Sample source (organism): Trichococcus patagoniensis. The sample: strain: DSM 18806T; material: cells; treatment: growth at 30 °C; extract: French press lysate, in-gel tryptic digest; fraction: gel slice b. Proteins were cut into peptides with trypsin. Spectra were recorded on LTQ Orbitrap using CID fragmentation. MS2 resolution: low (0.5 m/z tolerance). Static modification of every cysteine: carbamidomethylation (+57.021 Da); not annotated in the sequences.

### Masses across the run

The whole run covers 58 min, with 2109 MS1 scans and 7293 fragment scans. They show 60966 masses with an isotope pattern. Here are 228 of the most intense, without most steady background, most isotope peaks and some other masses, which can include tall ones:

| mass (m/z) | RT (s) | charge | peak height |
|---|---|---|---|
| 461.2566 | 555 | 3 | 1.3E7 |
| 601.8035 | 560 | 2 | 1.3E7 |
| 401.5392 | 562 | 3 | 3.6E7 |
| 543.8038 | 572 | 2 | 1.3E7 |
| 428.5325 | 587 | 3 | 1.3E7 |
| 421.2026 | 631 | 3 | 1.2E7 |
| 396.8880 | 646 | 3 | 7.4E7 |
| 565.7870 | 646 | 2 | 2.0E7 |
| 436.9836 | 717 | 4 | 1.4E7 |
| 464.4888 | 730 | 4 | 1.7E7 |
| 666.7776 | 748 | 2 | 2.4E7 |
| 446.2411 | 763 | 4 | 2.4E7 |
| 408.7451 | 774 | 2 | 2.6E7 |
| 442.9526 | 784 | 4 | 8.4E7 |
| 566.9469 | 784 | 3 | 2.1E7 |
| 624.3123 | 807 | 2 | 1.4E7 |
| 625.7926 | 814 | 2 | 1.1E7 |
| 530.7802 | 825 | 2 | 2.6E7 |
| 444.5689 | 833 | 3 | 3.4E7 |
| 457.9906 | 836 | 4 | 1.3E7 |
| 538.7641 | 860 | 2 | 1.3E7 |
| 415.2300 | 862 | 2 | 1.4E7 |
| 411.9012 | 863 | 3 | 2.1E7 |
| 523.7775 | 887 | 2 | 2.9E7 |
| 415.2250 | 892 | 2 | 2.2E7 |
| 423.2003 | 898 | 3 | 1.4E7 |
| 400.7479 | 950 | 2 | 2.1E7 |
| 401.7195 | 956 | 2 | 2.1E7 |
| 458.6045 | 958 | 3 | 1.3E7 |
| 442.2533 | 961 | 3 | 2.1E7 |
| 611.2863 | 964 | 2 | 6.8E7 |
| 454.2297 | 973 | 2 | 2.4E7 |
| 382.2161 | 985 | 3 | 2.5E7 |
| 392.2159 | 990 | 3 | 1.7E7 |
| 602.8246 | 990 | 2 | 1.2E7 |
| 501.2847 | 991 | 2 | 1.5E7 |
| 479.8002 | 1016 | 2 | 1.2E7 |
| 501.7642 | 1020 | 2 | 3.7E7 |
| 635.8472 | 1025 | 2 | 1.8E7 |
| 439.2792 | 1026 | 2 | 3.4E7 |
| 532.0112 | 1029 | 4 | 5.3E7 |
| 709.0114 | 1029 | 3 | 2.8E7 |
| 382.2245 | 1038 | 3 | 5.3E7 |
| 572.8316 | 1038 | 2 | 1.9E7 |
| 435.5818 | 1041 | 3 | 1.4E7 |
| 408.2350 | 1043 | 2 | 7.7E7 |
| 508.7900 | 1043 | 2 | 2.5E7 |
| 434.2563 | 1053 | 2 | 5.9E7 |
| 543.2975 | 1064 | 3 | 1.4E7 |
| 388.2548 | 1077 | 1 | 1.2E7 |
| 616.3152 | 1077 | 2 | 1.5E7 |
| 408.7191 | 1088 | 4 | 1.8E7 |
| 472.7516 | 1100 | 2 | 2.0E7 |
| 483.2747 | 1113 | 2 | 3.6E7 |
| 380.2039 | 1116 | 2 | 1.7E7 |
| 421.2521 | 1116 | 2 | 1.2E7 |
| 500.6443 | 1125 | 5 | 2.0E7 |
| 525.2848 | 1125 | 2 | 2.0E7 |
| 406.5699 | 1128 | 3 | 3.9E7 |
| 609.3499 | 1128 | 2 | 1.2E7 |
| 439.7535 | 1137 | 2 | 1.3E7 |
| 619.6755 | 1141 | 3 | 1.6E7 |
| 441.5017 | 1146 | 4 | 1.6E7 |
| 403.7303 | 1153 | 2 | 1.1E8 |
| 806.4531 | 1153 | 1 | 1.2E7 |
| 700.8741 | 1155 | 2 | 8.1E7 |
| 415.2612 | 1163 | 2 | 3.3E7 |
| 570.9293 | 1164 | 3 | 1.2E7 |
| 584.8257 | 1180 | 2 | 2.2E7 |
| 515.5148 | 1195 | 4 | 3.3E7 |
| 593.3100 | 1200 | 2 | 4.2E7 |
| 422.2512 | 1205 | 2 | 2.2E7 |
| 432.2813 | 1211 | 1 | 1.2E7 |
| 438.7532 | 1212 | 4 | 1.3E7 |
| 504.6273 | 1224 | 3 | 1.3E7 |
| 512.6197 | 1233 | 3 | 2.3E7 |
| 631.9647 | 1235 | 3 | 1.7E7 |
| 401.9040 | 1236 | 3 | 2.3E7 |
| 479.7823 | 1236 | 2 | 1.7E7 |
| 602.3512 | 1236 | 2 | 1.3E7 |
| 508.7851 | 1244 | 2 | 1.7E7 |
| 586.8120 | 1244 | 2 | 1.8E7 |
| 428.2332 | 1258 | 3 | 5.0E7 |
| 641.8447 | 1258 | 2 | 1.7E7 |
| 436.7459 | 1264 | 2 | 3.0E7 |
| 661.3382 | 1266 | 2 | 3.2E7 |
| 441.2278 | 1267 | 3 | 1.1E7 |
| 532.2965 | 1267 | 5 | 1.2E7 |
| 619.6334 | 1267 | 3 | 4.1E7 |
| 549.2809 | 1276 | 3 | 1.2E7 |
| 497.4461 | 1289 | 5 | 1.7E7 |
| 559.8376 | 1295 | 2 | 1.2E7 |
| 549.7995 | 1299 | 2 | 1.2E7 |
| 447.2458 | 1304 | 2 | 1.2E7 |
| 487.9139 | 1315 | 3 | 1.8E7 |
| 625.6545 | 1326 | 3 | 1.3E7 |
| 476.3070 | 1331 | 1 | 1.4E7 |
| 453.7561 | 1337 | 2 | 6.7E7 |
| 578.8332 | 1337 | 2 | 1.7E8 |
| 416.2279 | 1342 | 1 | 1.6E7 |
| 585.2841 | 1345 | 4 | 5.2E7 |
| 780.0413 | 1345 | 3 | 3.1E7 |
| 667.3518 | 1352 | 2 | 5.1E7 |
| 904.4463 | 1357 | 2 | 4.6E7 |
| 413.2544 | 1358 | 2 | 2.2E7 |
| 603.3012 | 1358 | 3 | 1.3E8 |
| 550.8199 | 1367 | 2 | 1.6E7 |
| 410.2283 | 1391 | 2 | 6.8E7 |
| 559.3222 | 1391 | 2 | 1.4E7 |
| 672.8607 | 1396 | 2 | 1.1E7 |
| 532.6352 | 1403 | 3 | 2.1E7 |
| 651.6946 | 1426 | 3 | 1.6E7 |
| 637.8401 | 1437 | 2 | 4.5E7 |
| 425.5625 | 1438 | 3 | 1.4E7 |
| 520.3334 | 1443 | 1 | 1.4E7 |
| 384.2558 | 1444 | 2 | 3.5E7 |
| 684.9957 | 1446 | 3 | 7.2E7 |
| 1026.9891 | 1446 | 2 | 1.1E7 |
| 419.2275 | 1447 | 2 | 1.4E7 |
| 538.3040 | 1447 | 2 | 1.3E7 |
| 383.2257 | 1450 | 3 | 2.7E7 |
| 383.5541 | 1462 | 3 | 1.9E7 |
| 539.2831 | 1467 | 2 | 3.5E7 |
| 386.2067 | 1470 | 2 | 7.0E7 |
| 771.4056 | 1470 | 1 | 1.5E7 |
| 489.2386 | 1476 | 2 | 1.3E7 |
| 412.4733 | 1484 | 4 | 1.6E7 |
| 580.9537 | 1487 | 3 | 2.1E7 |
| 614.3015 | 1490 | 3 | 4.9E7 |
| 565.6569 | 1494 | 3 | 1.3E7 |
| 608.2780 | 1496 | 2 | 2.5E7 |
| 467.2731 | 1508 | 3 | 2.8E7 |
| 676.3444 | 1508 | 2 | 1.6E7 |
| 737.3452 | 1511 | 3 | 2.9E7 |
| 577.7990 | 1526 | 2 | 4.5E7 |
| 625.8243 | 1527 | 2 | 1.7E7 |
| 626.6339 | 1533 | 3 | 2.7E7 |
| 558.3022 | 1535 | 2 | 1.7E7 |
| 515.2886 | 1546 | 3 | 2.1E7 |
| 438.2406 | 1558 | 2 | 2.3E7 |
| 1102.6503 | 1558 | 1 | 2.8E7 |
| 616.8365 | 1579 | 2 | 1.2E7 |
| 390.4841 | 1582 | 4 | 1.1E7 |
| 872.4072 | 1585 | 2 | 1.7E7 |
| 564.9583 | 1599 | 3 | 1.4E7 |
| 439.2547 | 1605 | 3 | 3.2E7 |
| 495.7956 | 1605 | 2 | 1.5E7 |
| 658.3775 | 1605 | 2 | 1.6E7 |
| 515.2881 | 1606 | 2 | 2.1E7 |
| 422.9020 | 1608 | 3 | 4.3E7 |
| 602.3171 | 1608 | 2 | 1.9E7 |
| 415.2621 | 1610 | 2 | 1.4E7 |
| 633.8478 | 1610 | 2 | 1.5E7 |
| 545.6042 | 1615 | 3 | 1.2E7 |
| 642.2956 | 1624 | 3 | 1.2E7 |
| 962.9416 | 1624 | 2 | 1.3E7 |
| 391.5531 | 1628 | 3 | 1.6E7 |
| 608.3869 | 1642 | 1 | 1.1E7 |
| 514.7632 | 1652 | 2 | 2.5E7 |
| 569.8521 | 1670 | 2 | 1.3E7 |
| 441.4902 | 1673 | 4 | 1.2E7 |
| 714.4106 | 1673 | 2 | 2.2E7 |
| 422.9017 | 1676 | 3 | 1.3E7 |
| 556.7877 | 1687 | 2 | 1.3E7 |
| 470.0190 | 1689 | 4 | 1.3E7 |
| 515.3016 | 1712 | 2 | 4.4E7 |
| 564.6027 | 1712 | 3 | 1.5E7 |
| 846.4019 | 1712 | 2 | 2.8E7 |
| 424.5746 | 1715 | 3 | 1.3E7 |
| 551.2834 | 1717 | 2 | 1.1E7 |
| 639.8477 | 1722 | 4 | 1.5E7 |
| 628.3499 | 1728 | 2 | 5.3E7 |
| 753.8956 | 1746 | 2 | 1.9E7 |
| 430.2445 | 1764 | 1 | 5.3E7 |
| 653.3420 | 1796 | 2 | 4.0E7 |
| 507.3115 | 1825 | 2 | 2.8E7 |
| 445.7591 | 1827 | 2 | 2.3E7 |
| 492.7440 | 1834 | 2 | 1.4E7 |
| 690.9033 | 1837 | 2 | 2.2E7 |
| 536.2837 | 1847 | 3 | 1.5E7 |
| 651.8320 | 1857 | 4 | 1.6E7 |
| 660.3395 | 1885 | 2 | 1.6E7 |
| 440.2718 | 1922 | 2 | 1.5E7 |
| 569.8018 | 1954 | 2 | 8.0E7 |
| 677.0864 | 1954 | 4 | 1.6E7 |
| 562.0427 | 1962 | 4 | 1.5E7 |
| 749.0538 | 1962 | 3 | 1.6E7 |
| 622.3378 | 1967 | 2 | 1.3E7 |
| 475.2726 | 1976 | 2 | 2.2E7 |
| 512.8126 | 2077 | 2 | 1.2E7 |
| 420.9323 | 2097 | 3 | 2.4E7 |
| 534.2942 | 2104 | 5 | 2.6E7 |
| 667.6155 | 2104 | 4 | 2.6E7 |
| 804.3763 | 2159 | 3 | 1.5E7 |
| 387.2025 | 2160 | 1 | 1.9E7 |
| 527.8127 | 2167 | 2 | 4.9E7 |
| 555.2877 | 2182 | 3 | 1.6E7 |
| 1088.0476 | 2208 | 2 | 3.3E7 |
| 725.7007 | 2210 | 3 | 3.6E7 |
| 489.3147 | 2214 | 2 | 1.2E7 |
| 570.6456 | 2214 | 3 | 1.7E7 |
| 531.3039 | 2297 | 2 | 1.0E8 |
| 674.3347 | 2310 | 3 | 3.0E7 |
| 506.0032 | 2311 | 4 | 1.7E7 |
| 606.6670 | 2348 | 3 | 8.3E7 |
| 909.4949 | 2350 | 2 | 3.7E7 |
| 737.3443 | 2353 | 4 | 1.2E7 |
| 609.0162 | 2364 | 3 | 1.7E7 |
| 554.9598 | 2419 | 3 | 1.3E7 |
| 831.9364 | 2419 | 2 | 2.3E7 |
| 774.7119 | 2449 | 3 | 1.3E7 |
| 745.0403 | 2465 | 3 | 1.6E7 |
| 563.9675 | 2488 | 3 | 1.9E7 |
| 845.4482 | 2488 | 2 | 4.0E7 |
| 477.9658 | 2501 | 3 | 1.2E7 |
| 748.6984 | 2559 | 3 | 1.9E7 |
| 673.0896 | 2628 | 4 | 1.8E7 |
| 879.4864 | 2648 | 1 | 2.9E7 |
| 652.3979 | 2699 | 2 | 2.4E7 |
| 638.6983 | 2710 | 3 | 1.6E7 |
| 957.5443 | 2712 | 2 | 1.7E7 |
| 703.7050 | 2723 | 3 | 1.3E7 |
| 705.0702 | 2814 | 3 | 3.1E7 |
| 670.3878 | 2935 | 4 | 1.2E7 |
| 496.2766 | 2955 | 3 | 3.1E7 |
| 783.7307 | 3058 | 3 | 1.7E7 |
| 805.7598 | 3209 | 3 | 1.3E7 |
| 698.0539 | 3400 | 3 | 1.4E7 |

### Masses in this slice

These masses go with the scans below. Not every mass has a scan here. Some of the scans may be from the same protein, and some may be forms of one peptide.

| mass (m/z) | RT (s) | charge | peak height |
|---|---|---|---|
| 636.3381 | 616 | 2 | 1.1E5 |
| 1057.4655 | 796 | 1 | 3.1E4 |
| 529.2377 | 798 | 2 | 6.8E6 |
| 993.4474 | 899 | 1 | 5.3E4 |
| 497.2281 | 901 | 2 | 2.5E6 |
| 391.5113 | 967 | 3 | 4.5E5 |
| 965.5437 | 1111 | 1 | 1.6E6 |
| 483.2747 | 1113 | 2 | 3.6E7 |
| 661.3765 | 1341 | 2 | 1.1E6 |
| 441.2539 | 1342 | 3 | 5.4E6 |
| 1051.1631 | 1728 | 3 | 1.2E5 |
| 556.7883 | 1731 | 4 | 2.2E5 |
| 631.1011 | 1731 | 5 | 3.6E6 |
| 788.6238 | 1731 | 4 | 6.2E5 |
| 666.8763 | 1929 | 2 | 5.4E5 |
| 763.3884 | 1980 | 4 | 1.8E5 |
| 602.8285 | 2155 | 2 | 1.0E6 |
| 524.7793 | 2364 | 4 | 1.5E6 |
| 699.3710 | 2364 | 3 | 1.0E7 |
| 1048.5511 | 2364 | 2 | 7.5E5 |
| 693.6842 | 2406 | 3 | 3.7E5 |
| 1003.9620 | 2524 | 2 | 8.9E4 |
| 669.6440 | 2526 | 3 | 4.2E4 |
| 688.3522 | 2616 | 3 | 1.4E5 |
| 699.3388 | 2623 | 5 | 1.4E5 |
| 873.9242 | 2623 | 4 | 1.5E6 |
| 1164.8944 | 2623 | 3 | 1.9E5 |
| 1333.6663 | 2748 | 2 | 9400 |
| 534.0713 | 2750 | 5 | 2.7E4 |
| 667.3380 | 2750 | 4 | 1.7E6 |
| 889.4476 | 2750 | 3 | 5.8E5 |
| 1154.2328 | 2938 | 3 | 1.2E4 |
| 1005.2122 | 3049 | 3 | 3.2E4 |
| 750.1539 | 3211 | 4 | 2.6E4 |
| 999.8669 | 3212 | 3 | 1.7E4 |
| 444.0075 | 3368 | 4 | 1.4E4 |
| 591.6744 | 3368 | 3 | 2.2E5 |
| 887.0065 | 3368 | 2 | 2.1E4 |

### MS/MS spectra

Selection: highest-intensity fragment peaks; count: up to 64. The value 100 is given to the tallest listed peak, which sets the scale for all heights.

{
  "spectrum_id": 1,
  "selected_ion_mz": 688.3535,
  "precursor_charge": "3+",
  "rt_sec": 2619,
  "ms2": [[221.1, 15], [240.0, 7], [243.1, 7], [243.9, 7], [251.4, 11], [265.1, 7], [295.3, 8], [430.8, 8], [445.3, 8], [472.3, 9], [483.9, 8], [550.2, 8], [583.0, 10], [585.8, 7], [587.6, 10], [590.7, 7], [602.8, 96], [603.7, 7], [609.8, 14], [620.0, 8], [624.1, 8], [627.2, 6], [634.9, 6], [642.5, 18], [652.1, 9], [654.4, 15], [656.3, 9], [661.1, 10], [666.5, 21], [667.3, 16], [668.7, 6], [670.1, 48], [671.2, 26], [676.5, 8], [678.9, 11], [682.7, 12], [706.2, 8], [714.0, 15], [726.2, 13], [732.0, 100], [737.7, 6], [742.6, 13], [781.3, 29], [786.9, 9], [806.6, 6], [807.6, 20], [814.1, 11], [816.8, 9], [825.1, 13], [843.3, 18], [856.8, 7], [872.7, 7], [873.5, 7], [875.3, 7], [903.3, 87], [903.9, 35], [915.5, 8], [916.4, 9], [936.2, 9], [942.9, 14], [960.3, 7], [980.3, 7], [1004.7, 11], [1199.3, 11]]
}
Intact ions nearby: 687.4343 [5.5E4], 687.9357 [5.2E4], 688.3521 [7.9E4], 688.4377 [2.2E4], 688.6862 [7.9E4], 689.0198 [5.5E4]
Marked peaks: 609.8 = y4+ | 732.0 = y12++ | 903.3 = y15++ | 942.9 = b8+ | 682.7 = precursor-H2O+++
Match: EQPFVMLPNGIDLDRYR
Match confidence: 90%

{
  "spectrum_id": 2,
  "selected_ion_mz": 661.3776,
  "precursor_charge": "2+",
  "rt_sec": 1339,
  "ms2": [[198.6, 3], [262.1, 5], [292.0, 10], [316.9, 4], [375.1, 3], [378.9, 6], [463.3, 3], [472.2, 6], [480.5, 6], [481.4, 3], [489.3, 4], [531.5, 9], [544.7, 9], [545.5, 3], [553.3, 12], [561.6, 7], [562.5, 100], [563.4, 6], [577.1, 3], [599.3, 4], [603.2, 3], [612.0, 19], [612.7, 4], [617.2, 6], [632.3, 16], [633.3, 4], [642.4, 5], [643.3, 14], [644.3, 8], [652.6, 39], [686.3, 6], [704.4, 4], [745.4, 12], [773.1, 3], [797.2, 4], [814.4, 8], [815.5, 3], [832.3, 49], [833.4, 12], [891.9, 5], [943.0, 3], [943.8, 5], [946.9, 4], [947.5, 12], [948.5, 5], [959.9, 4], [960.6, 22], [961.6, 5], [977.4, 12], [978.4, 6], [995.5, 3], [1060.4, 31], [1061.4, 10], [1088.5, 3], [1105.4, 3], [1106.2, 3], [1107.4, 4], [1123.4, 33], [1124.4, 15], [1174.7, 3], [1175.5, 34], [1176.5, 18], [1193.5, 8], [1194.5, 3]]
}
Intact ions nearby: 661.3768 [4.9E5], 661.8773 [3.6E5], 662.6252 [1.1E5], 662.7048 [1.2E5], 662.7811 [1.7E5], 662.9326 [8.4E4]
Marked peaks: 262.1 = y2+ | 375.1 = y3+ | 632.3 = y5+ | 745.4 = y6+ | 832.3 = y7+ | 960.6 = y8+ | 1123.4 = y9+ | 562.5 = y9++ | 612.0 = y10++ | 577.1 = b5+ | 947.5 = b8+ | 1060.4 = b9+ | 1175.5 = b10+ | 814.4 = y7-H2O+ | 1105.4 = y9-H2O+ | 553.3 = y9-H2O++ | 472.2 = b4-H2O+ | 652.6 = precursor-H2O++ | 633.3 = y5+ 13C | 815.5 = y7-H2O+ 13C | 833.4 = y7+ 13C | 948.5 = b8+ 13C | 961.6 = y8+ 13C | 1061.4 = b9+ 13C | 1106.2 = y9-H2O+ 13C | 1124.4 = y9+ 13C | 1176.5 = b10+ 13C
Match: VVYQSLTRIDK
Match confidence: 99%

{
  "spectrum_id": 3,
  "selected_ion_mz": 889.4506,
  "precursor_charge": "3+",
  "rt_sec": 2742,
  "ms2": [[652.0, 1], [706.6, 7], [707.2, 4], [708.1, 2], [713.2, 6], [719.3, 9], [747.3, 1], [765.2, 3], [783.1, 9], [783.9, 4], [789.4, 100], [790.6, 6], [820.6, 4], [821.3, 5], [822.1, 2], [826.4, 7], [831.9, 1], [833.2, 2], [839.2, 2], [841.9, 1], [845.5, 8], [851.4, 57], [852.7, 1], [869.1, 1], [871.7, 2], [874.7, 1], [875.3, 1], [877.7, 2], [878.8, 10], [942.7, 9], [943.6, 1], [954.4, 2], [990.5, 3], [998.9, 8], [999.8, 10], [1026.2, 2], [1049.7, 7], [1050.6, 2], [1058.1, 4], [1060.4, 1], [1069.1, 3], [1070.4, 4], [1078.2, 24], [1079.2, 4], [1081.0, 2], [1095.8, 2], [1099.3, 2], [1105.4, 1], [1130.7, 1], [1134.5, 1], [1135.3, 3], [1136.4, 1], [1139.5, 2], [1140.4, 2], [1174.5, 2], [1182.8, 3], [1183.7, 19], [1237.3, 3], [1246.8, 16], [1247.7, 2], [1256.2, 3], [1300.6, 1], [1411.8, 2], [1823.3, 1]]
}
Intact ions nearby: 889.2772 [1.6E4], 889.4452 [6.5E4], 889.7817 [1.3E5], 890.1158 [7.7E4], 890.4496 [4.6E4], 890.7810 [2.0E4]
Marked peaks: 706.6 = y11++ | 821.3 = y13++ | 878.8 = y14++ | 942.7 = y15++ | 998.9 = y16++ | 1049.7 = y17++ | 1078.2 = y18++ | 789.4 = y20+++ | 851.4 = y22+++ | 1246.8 = b22++ | 1069.1 = y18-H2O++ | 765.2 = b8-H2O+ | 719.3 = y18+++ or b14-H2O++ | 783.1 = b8+ or y20-H2O+++
Match: DGEPIGTLKDNDSIIFFNFRPDR
Match confidence: 99%

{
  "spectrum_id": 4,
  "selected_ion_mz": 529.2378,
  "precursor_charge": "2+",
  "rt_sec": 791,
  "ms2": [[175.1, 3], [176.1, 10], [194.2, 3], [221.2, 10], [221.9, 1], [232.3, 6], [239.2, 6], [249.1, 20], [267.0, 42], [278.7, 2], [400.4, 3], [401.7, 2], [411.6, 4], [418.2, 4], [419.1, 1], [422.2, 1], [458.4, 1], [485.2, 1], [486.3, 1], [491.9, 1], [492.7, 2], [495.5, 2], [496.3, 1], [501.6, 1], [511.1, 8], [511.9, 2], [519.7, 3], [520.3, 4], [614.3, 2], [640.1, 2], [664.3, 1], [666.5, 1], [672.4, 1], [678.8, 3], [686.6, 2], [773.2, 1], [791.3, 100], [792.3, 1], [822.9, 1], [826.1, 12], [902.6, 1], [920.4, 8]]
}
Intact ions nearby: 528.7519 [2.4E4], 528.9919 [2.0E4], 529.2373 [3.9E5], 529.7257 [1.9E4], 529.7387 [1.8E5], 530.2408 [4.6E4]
Marked peaks: 175.1 = y1+ | 232.3 = y2+ | 418.2 = y4+ | 791.3 = y7+ | 920.4 = y8+ | 267.0 = b2+ | 511.1 = b4+ | 640.1 = b5+ | 826.1 = b7+ | 249.1 = b2-H2O+ | 239.2 = a2+ | 520.3 = precursor-H2O++ | 419.1 = y4+ 13C | 792.3 = y7+ 13C
Match: HEPFEGEGR
Match confidence: 99%

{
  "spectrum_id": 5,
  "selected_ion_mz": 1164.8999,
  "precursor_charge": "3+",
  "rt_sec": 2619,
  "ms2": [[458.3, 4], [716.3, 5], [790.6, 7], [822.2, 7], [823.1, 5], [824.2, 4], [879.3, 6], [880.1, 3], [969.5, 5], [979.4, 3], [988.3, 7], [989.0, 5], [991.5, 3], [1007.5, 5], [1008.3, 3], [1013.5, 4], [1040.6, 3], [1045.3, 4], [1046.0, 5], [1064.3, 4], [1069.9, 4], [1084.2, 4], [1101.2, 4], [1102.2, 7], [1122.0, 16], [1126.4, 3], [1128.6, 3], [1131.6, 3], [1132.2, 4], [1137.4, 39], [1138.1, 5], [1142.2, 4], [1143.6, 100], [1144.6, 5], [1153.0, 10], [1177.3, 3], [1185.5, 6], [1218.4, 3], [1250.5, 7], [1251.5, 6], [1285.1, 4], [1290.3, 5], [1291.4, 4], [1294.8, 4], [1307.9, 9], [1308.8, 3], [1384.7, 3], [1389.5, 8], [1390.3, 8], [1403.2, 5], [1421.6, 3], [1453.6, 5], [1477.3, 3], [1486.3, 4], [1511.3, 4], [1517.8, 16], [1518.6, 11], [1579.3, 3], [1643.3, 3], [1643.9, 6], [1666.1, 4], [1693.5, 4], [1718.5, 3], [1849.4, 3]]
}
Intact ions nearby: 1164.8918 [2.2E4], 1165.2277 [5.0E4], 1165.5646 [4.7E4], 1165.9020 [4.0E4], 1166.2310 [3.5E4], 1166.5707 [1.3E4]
Marked peaks: 458.3 = y4+ | 991.5 = y9+ | 1128.6 = y10+ | 1185.5 = y11+ | 716.3 = y13++ | 822.2 = y15++ | 879.3 = y16++ | 1045.3 = y19++ | 1102.2 = y20++ | 1250.5 = y23++ | 1307.9 = y24++ | 1389.5 = y25++ | 1511.3 = y27++ | 1122.0 = y30+++ | 1064.3 = b9+ | 1177.3 = b10+ | 1517.8 = b13+ | 1518.6 = b27++
Match: EINDDKYDAIILNFANPDM[+15.9949]VGHSGM[+15.9949]LEPTIK
Match confidence: 99%

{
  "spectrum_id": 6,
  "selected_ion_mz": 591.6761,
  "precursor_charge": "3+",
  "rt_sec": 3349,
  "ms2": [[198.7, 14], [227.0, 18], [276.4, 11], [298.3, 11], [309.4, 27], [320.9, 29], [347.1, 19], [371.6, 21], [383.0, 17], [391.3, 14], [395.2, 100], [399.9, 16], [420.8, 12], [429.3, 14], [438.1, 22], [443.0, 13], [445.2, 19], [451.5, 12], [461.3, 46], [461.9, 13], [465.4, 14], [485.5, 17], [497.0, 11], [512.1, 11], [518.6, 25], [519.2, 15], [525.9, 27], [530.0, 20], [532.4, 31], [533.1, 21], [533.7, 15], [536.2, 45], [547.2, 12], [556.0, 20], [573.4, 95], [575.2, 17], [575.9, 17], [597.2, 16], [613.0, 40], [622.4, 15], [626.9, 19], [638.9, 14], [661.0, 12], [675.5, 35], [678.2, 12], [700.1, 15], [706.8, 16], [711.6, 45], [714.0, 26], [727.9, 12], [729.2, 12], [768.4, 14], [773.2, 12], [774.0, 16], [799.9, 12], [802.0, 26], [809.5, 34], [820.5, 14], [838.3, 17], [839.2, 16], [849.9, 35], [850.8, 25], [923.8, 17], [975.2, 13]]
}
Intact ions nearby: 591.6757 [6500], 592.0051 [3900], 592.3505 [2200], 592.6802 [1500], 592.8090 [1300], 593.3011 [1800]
Marked peaks: 622.4 = y5+ | 729.2 = y13++ | 923.8 = b9+ | 799.9 = b15++
Match: SKTPVAIIILDGFGWR
Match confidence: 85%

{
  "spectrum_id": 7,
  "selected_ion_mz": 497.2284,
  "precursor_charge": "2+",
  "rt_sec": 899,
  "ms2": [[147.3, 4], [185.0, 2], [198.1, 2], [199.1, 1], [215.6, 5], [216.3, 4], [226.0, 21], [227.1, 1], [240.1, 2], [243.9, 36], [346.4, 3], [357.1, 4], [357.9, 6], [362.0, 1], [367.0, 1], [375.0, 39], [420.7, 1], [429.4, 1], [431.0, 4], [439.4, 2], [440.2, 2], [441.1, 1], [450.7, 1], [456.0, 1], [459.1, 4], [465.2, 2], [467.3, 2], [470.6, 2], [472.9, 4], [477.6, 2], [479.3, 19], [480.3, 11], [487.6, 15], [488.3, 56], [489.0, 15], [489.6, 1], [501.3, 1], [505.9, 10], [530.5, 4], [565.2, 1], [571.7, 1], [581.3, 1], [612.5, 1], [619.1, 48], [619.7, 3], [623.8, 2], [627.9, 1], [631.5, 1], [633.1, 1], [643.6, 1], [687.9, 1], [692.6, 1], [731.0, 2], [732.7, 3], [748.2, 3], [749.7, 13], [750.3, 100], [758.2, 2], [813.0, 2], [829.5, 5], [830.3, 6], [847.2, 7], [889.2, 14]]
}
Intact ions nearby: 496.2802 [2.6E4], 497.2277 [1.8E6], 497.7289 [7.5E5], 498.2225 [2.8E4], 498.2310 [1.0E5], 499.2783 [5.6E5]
Marked peaks: 619.1 = y6+ | 750.3 = y7+ | 243.9 = b2+ | 375.0 = b3+ | 505.9 = b4+ | 748.2 = b7+ | 847.2 = b8+ | 226.0 = b2-H2O+ | 357.1 = b3-H2O+ | 357.9 = b3-NH3+ | 830.3 = b8-NH3+
Match: NEMMGNAVK
Match confidence: 99%

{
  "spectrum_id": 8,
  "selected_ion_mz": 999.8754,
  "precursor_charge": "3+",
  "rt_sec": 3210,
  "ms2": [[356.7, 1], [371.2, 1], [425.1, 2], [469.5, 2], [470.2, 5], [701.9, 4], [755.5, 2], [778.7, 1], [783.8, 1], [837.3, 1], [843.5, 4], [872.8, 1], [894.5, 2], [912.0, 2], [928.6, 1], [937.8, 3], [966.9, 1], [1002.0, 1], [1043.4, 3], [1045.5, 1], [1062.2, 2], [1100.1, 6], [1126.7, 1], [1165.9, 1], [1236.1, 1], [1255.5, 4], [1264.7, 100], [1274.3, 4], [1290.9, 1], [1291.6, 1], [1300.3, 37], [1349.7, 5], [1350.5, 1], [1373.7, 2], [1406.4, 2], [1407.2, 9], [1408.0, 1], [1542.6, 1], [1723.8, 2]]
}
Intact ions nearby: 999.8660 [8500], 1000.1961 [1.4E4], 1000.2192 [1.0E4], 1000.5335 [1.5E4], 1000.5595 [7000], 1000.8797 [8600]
Marked peaks: 1274.3 = y12+ | 701.9 = y13++ | 1043.4 = y19++ | 1100.1 = y20++ | 1264.7 = y23++ | 843.5 = y23+++ | 1300.3 = y24++ | 1407.2 = y26++ | 470.2 = b5+ | 1723.8 = b16+
Match: LADVAPTMLDLLNVEKPAEMTGESLIVK
Match confidence: 90%

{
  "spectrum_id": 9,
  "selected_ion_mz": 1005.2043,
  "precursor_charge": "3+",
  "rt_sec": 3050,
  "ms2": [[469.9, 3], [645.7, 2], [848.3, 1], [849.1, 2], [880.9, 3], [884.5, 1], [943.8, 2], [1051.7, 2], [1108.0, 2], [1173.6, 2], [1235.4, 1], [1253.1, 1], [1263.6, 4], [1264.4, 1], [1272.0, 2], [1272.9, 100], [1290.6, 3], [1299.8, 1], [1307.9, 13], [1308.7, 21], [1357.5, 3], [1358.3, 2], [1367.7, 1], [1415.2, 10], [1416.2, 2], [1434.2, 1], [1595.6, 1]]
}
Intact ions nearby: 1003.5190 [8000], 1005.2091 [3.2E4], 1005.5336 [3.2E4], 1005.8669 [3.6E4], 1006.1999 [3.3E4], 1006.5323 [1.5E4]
Relative to scan 8, the neutral mass is about 15.99 Da heavier. The peaks in common include that scan's b5+. Moved by the same mass, divided by the ion's charge: scan 8's y12+ to 1290.6, y20++ to 1108.0, y23++ to 1272.9, y24++ to 1308.7, y26++ to 1415.2.
Marked peaks: 1290.6 = y12+ | 880.9 = y16++ | 1108.0 = y20++ | 1272.9 = y23++ | 1308.7 = y24++ | 1357.5 = y25++ | 1415.2 = y26++ | 943.8 = y26+++ | 469.9 = b5+ | 1595.6 = b15+ | 1272.0 = b24++ | 1263.6 = y23-H2O++
Match: LADVAPTMLDLLNVEKPAEM[+15.9949]TGESLIVK
Match confidence: 90%

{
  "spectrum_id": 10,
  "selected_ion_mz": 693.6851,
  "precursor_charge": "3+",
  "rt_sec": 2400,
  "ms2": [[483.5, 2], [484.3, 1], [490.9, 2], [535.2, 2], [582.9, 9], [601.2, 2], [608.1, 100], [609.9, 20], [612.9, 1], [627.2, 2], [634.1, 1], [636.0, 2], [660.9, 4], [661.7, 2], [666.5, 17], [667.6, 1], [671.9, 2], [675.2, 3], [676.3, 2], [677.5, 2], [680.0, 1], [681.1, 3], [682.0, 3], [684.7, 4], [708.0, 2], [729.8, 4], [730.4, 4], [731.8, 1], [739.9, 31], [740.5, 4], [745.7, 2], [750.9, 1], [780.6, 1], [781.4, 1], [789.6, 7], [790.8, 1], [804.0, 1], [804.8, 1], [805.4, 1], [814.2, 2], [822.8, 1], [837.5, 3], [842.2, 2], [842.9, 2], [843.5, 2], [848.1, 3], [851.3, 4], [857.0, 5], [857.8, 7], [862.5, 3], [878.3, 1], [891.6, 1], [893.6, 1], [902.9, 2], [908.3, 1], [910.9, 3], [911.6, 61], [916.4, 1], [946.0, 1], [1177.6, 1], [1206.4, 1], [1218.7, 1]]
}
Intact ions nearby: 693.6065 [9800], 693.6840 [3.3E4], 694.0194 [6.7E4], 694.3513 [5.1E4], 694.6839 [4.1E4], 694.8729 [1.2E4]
Marked peaks: 837.5 = y6+ | 609.9 = y10++ | 666.5 = y11++ | 739.9 = y12++ | 789.6 = y13++ | 911.6 = y15++ | 608.1 = y15+++ | 601.2 = b5+ | 730.4 = b6-H2O+ | 843.5 = b7-H2O+ | 862.5 = b15-H2O++
Match: EQPFVM[+15.9949]LPNGIDLDRYR
Match confidence: 90%

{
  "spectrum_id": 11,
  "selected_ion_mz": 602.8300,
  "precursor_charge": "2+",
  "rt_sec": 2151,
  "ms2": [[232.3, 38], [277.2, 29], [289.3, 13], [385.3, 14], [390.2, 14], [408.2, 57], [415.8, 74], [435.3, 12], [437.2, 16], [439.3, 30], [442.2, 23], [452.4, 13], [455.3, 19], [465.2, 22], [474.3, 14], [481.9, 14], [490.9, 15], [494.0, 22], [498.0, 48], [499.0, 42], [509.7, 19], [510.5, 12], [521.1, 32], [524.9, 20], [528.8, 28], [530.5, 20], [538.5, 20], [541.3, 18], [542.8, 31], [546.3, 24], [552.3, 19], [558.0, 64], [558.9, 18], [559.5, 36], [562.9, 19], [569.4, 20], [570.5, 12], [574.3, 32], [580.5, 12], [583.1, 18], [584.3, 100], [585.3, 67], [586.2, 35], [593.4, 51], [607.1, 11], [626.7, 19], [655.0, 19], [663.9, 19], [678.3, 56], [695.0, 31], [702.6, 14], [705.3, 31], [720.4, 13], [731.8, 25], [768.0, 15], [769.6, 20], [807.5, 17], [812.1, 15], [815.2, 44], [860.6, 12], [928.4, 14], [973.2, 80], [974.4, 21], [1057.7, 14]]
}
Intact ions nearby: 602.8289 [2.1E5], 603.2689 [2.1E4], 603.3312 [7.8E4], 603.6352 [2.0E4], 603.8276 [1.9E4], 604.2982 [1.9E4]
Marked peaks: 232.3 = y2+ | 678.3 = y6+ | 815.2 = y7+ | 408.2 = y7++ | 928.4 = y8+ | 546.3 = y9++ | 277.2 = b2+ | 390.2 = b3+ | 442.2 = y4-H2O+ | 593.4 = precursor-H2O++
Match: LYLHAFLDGR
Match confidence: 75%
Not ruled out: IYLHAFLDGR - 25%
I/L variants: identical fragment masses.

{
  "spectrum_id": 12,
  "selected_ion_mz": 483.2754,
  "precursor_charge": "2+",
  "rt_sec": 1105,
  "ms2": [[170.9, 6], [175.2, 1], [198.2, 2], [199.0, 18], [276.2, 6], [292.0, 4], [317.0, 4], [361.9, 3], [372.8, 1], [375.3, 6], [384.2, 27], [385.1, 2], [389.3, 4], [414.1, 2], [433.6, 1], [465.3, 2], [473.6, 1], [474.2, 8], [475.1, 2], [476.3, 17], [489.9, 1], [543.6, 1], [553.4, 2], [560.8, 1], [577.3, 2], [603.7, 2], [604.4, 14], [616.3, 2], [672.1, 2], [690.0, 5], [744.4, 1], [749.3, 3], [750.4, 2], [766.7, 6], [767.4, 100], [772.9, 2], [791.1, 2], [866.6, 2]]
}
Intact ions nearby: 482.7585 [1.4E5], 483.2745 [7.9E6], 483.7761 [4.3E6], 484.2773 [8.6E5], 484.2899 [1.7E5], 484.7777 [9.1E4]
Compared with scan 2, this peptide measures about 356.20 Da lighter. The peaks in common include scan 2's b5+. Moved by the same mass: that scan's y5+ to 276.2 (y2+ here), y6+ to 389.3 (y3+ here), y7+ to 476.3 (y4+ here), y8+ to 604.4 (y5+ here), y9+ to 767.4 (y6+ here).
Marked peaks: 276.2 = y2+ | 389.3 = y3+ | 476.3 = y4+ | 604.4 = y5+ | 767.4 = y6+ | 384.2 = y6++ | 866.6 = y7+ | 199.0 = b2+ | 577.3 = b5+ | 749.3 = y6-H2O+ | 170.9 = a2+ | 474.2 = precursor-H2O++
Match: VVYQSLTR
Match confidence: 99%

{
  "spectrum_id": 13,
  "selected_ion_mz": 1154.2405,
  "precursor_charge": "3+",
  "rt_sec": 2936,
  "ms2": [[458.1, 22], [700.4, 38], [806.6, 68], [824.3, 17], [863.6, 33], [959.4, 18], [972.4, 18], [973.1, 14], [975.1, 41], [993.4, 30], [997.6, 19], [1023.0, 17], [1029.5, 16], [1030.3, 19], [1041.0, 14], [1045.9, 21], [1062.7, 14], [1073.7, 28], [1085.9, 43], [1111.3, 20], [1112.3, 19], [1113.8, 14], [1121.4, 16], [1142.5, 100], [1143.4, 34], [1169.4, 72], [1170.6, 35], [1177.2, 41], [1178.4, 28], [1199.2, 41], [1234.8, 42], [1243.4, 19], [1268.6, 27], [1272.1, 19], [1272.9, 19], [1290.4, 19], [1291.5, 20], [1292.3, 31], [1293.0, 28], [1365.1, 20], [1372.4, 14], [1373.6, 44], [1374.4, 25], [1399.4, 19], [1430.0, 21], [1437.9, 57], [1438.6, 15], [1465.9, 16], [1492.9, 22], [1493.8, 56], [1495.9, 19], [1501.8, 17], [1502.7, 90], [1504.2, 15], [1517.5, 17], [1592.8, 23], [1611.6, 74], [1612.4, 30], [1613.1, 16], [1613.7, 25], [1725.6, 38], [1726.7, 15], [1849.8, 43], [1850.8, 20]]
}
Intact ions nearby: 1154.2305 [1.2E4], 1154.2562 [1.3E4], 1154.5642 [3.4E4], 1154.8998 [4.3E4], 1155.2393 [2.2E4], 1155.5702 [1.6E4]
Relative to scan 5, this peptide measures about 31.98 Da lighter. Shared peaks include that scan's b10+, b13+ and y4+. Shifted by that mass, divided by the ion's charge: that scan's y15++ to 806.6, y16++ to 863.6, y19++ to 1029.5, y20++ to 1085.9, y23++ to 1234.8.
Marked peaks: 458.1 = y4+ | 975.1 = y9+ | 1169.4 = y11+ | 1268.6 = y12+ | 1399.4 = y13+ | 1611.6 = y15+ | 806.6 = y15++ | 1725.6 = y16+ | 863.6 = y16++ | 972.4 = y18++ | 1029.5 = y19++ | 1085.9 = y20++ | 1142.5 = y21++ | 1199.2 = y22++ | 1234.8 = y23++ | 1292.3 = y24++ | 1373.6 = y25++ | 1073.7 = y29+++ | 1111.3 = y30+++ | 993.4 = b8+ | 1177.2 = b10+ | 1290.4 = b11+ | 1517.5 = b13+ | 1849.8 = b16+ | 1243.4 = b22++ | 1501.8 = b27++ | 1492.9 = b27-H2O++ | 700.4 = y6+ or y13++ | 1372.4 = b25-NH3++ or b25-H2O++ | 1437.9 = y26++ or b26++ | 1170.6 = y11+ 13C | 1178.4 = b10+ 13C | 1612.4 = y15+ 13C | 1726.7 = y16+ 13C | 1850.8 = b16+ 13C
Match: EINDDKYDAIILNFANPDMVGHSGMLEPTIK
Match confidence: 99%

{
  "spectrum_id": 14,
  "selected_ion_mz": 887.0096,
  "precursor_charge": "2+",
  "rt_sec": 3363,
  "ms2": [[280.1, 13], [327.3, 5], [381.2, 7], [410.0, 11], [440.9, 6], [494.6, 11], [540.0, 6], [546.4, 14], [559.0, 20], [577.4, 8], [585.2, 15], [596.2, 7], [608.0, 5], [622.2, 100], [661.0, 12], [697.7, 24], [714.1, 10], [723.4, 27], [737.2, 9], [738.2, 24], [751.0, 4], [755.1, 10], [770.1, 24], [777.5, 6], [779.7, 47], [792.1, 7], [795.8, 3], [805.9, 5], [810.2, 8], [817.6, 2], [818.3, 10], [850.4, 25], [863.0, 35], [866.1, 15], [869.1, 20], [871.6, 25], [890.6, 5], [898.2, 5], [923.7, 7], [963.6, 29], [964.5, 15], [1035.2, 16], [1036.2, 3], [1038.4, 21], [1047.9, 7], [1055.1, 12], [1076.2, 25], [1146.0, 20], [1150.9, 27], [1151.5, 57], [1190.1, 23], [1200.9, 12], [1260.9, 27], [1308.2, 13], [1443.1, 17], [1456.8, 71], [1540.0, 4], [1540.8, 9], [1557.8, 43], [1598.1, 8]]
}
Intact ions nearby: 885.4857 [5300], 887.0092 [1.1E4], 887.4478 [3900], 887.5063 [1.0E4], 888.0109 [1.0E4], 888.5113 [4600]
Marked peaks: 622.2 = y5+ | 737.2 = y6+ | 850.4 = y7+ | 963.6 = y8+ | 1260.9 = y11+ | 1456.8 = y13+ | 1557.8 = y14+ | 779.7 = y14++ | 810.2 = b8+ | 923.7 = b9+ | 1151.5 = b11+ | 1540.0 = y14-H2O+ | 1540.8 = y14-NH3+ | 964.5 = y8+ 13C
Match: SKTPVAIIILDGFGWR
Match confidence: 99%

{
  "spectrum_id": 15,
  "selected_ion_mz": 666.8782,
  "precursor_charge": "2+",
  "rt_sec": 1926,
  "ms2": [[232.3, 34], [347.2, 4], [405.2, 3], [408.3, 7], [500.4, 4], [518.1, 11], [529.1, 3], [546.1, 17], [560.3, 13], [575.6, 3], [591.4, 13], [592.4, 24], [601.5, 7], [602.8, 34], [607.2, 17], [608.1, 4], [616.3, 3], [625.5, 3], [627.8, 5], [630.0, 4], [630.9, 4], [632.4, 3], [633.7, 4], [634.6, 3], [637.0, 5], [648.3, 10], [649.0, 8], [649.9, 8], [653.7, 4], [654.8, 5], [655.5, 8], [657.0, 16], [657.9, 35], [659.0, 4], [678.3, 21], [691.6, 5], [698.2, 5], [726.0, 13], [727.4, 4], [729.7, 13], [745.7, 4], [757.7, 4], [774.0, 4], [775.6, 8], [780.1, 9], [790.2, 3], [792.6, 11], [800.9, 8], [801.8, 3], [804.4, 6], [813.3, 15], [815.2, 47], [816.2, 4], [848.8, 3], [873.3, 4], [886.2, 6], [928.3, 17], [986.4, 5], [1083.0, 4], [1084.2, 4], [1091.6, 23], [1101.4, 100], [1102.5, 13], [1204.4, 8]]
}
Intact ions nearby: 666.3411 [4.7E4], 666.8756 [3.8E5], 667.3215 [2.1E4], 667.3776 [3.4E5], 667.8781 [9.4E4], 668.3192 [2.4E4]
Marked peaks: 232.3 = y2+ | 607.2 = y5+ | 678.3 = y6+ | 815.2 = y7+ | 928.3 = y8+ | 1091.6 = y9+ | 546.1 = y9++ | 1204.4 = y10+ | 602.8 = y10++ | 405.2 = b3+ | 518.1 = b4+ | 726.0 = b6+ | 873.3 = b7+ | 986.4 = b8+ | 1101.4 = b9+ | 657.9 = precursor-H2O++ | 608.1 = y5+ 13C | 816.2 = y7+ 13C | 1102.5 = b9+ 13C
Match: KLYLHAFLDGR
Match confidence: 75%
Not ruled out: KIYLHAFLDGR - 25%
I/L variants: identical fragment masses.

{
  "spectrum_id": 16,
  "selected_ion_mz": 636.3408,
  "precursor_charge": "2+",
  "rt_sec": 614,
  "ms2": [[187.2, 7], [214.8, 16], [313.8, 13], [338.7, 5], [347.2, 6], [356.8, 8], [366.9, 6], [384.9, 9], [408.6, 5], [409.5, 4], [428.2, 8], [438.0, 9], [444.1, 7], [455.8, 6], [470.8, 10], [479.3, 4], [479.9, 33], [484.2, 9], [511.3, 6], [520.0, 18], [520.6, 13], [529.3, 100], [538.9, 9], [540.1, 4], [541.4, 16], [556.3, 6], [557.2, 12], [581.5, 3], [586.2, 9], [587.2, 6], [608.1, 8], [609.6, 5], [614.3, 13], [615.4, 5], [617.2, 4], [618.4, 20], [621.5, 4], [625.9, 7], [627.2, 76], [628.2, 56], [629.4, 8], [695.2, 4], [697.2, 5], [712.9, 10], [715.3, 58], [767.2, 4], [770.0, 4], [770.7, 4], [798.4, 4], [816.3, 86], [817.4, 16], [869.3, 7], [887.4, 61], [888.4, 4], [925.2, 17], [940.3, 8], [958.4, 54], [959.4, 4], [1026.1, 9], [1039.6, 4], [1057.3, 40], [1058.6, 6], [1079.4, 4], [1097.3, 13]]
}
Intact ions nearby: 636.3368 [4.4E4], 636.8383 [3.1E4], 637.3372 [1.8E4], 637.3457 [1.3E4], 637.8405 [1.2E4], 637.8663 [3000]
Marked peaks: 347.2 = y3+ | 484.2 = y4+ | 541.4 = y5+ | 715.3 = y7+ | 816.3 = y8+ | 408.6 = y8++ | 887.4 = y9+ | 444.1 = y9++ | 958.4 = y10+ | 479.9 = y10++ | 1057.3 = y11+ | 529.3 = y11++ | 586.2 = y12++ | 214.8 = b2+ | 384.9 = b4+ | 557.2 = b6+ | 925.2 = b10+ | 1097.3 = b12+ | 697.2 = y7-H2O+ | 798.4 = y8-H2O+ | 869.3 = y9-H2O+ | 940.3 = y10-H2O+ | 470.8 = y10-H2O++ | 1079.4 = b12-H2O+ | 187.2 = a2+ | 428.2 = a5+ | 627.2 = precursor-H2O++ | 817.4 = y8+ 13C | 888.4 = y9+ 13C | 959.4 = y10+ 13C
Match: TIVAATSSGHTAR
Match confidence: 99%

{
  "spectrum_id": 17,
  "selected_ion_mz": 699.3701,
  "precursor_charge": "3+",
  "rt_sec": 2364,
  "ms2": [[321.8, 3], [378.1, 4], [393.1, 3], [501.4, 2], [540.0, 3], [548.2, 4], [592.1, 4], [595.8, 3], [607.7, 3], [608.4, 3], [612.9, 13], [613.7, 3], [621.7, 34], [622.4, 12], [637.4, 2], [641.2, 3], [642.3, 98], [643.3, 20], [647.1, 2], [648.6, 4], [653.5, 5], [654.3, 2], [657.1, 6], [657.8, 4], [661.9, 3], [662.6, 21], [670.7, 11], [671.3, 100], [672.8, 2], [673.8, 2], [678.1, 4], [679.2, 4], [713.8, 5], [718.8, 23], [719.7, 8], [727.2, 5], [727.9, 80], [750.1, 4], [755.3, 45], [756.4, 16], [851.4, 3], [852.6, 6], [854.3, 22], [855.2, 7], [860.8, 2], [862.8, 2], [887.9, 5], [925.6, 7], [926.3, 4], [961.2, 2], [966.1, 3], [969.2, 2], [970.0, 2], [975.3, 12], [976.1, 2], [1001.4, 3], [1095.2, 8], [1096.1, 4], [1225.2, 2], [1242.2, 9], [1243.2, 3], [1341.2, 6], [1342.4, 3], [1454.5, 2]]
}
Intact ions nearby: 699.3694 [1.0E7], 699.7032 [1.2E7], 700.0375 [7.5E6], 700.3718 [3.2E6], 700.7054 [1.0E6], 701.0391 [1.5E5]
Marked peaks: 642.3 = y6+ | 755.3 = y7+ | 378.1 = y7++ | 854.3 = y8+ | 1001.4 = y9+ | 673.8 = y12++ | 887.9 = y16++ | 393.1 = b4+ | 750.1 = b7+ | 1095.2 = b10+ | 548.2 = b10++ | 1242.2 = b11+ | 621.7 = b11++ | 1341.2 = b12+ | 671.3 = b12++ | 1454.5 = b13+ | 727.9 = b13++ | 975.3 = b18++ | 718.8 = b13-H2O++ | 612.9 = b11-H2O++ or b11-NH3++ | 662.6 = b12-NH3++ or b12-H2O++ | 643.3 = y6+ 13C | 756.4 = y7+ 13C | 855.2 = y8+ 13C | 1096.1 = b10+ 13C | 1243.2 = b11+ 13C | 1342.4 = b12+ 13C
Match: ASYADNKTDEFVLPSVIVK
Match confidence: 99%

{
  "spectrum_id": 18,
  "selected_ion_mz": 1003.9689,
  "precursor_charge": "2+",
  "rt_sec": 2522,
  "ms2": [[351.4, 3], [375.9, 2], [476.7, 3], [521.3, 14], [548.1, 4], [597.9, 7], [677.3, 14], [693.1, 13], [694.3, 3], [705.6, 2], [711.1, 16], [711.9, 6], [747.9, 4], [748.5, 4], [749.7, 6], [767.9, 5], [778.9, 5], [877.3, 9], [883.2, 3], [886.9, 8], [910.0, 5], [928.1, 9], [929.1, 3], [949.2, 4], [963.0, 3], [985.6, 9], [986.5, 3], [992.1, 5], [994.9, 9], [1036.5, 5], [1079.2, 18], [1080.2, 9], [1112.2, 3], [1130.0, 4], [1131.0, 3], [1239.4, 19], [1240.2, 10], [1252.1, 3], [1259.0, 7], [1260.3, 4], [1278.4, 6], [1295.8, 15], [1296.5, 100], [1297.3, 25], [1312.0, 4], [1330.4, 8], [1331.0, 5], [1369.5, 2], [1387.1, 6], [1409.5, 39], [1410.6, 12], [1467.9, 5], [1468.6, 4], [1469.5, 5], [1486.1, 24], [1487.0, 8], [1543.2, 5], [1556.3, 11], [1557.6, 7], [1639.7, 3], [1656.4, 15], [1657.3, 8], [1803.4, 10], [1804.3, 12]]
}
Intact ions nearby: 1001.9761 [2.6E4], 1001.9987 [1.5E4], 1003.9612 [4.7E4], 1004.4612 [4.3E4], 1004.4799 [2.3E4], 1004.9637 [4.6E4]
Marked peaks: 521.3 = y5+ | 677.3 = y7+ | 877.3 = y9+ | 1079.2 = y11+ | 1239.4 = y12+ | 1296.5 = y13+ | 1409.5 = y14+ | 1556.3 = y15+ | 778.9 = y15++ | 886.9 = y17++ | 597.9 = b5+ | 711.1 = b6+ | 928.1 = b8+ | 1330.4 = b12+ | 1486.1 = b14+ | 1656.4 = b16+ | 1803.4 = b17+ | 1278.4 = y13-H2O+ | 693.1 = b6-H2O+ | 910.0 = b8-H2O+ | 1112.2 = b10-H2O+ | 1369.5 = b13-H2O+ | 994.9 = precursor-H2O++ | 694.3 = b6-H2O+ 13C | 711.9 = b6+ 13C | 929.1 = b8+ 13C | 1080.2 = y11+ 13C | 1240.2 = y12+ 13C | 1297.3 = y13+ 13C | 1410.6 = y14+ 13C | 1487.0 = b14+ 13C | 1657.3 = b16+ 13C | 1804.3 = b17+ 13C
Match: YATDFIGCSDEAGVGLFGK
Match confidence: 99%

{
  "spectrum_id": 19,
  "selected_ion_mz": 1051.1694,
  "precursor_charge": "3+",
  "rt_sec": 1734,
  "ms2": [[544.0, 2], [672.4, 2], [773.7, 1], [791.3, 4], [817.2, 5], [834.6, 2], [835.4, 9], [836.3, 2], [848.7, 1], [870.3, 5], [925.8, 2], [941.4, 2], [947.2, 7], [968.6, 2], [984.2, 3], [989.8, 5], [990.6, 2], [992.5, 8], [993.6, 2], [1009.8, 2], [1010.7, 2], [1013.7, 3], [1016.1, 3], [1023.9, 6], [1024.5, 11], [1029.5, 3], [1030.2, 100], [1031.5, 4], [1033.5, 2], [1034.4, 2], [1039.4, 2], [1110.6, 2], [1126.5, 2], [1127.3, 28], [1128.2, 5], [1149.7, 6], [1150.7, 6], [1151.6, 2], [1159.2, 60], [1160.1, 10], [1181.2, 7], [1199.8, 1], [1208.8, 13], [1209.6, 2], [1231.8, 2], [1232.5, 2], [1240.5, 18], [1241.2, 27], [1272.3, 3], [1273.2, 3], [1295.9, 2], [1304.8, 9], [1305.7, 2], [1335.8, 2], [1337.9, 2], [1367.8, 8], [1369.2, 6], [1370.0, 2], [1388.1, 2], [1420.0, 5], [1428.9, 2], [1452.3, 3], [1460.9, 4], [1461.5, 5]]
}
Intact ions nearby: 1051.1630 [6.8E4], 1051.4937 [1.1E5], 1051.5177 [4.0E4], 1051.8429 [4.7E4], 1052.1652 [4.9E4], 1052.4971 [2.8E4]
Marked peaks: 791.3 = y7+ | 992.5 = y17++ | 1110.6 = y19++ | 1159.2 = y20++ | 1240.5 = y21++ | 1304.8 = y22++ | 1369.2 = y23++ | 672.4 = b6+ | 835.4 = b7+ | 1181.2 = b20++ | 1367.8 = b23++ | 1460.9 = b25++ | 836.3 = b7+ 13C
Match: IAETEKYPHVTFFM[+15.9949]NGGRHEPFEGEGR
Match confidence: 90%

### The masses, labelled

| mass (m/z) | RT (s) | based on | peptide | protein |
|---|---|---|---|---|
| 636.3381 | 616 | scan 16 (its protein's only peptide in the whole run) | TIVAATSSGHTAR | Pyruvate kinase (A0A2T5IPF3) (rests on one peptide) |
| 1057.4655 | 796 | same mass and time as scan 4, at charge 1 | HEPFEGEGR | gpmI |
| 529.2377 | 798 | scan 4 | HEPFEGEGR | gpmI |
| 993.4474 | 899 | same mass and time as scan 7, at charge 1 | NEMMGNAVK | gpmI |
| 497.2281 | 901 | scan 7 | NEMMGNAVK | gpmI |
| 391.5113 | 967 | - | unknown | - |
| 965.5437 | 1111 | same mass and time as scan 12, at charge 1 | VVYQSLTR | gpmI |
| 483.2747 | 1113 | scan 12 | VVYQSLTR | gpmI |
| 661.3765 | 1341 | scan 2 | VVYQSLTRIDK | gpmI |
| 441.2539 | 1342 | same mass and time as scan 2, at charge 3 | VVYQSLTRIDK | gpmI |
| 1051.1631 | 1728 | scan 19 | IAETEKYPHVTFFM[+15.9949]NGGRHEPFEGEGR | gpmI |
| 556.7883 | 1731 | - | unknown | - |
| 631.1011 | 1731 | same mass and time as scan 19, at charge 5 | IAETEKYPHVTFFM[+15.9949]NGGRHEPFEGEGR | gpmI |
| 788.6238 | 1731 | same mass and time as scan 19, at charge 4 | IAETEKYPHVTFFM[+15.9949]NGGRHEPFEGEGR | gpmI |
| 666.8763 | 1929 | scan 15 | KLYLHAFLDGR (I or L uncertain) | gpmI |
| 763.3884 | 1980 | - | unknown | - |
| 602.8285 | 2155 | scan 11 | LYLHAFLDGR (I or L uncertain) | gpmI |
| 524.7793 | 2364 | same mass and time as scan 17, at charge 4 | ASYADNKTDEFVLPSVIVK | gpmI |
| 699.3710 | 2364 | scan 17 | ASYADNKTDEFVLPSVIVK | gpmI |
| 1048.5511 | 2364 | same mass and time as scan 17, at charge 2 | ASYADNKTDEFVLPSVIVK | gpmI |
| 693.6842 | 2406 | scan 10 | EQPFVM[+15.9949]LPNGIDLDRYR | Glycosyltransferase involved in cell wall biosynthesis (A0A2T5IQE9) |
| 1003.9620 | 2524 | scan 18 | YATDFIGCSDEAGVGLFGK | Glycosyltransferase involved in cell wall biosynthesis (A0A2T5IQE9) |
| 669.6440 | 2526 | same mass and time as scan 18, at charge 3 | YATDFIGCSDEAGVGLFGK | Glycosyltransferase involved in cell wall biosynthesis (A0A2T5IQE9) |
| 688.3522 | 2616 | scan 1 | EQPFVMLPNGIDLDRYR | Glycosyltransferase involved in cell wall biosynthesis (A0A2T5IQE9) |
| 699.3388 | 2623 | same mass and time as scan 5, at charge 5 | EINDDKYDAIILNFANPDM[+15.9949]VGHSGM[+15.9949]LEPTIK | gpmI |
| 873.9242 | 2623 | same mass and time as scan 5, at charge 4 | EINDDKYDAIILNFANPDM[+15.9949]VGHSGM[+15.9949]LEPTIK | gpmI |
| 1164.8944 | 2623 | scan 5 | EINDDKYDAIILNFANPDM[+15.9949]VGHSGM[+15.9949]LEPTIK | gpmI |
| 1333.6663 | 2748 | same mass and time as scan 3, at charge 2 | DGEPIGTLKDNDSIIFFNFRPDR | gpmI |
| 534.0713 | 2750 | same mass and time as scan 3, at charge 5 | DGEPIGTLKDNDSIIFFNFRPDR | gpmI |
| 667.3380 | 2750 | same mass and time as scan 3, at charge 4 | DGEPIGTLKDNDSIIFFNFRPDR | gpmI |
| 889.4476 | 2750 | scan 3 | DGEPIGTLKDNDSIIFFNFRPDR | gpmI |
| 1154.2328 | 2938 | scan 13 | EINDDKYDAIILNFANPDMVGHSGMLEPTIK | gpmI |
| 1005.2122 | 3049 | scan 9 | LADVAPTMLDLLNVEKPAEM[+15.9949]TGESLIVK | gpmI |
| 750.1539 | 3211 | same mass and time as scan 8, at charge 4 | LADVAPTMLDLLNVEKPAEMTGESLIVK | gpmI |
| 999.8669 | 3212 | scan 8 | LADVAPTMLDLLNVEKPAEMTGESLIVK | gpmI |
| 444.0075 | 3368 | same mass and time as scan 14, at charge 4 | SKTPVAIIILDGFGWR | gpmI |
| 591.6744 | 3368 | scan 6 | SKTPVAIIILDGFGWR | gpmI |
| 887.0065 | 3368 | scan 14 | SKTPVAIIILDGFGWR | gpmI |

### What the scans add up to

- Scans 1, 10 and 18: 2 peptides of Glycosyltransferase involved in cell wall biosynthesis (C8U37_102146, A0A2T5IQE9). These scans cover residues 145-180 of its 368 residues.
- Scans 2, 3, 4, 5, 6, 7, 8, 9, 11, 12, 13, 14, 15, 17 and 19: 12 peptides of 2,3-bisphosphoglycerate-independent phosphoglycerate mutase (gpmI, A0A2T5IN72). These scans cover residues 2-26, 74-84, 143-153, 222-263, 329-355, 384-414 and 482-509 of its 510 residues.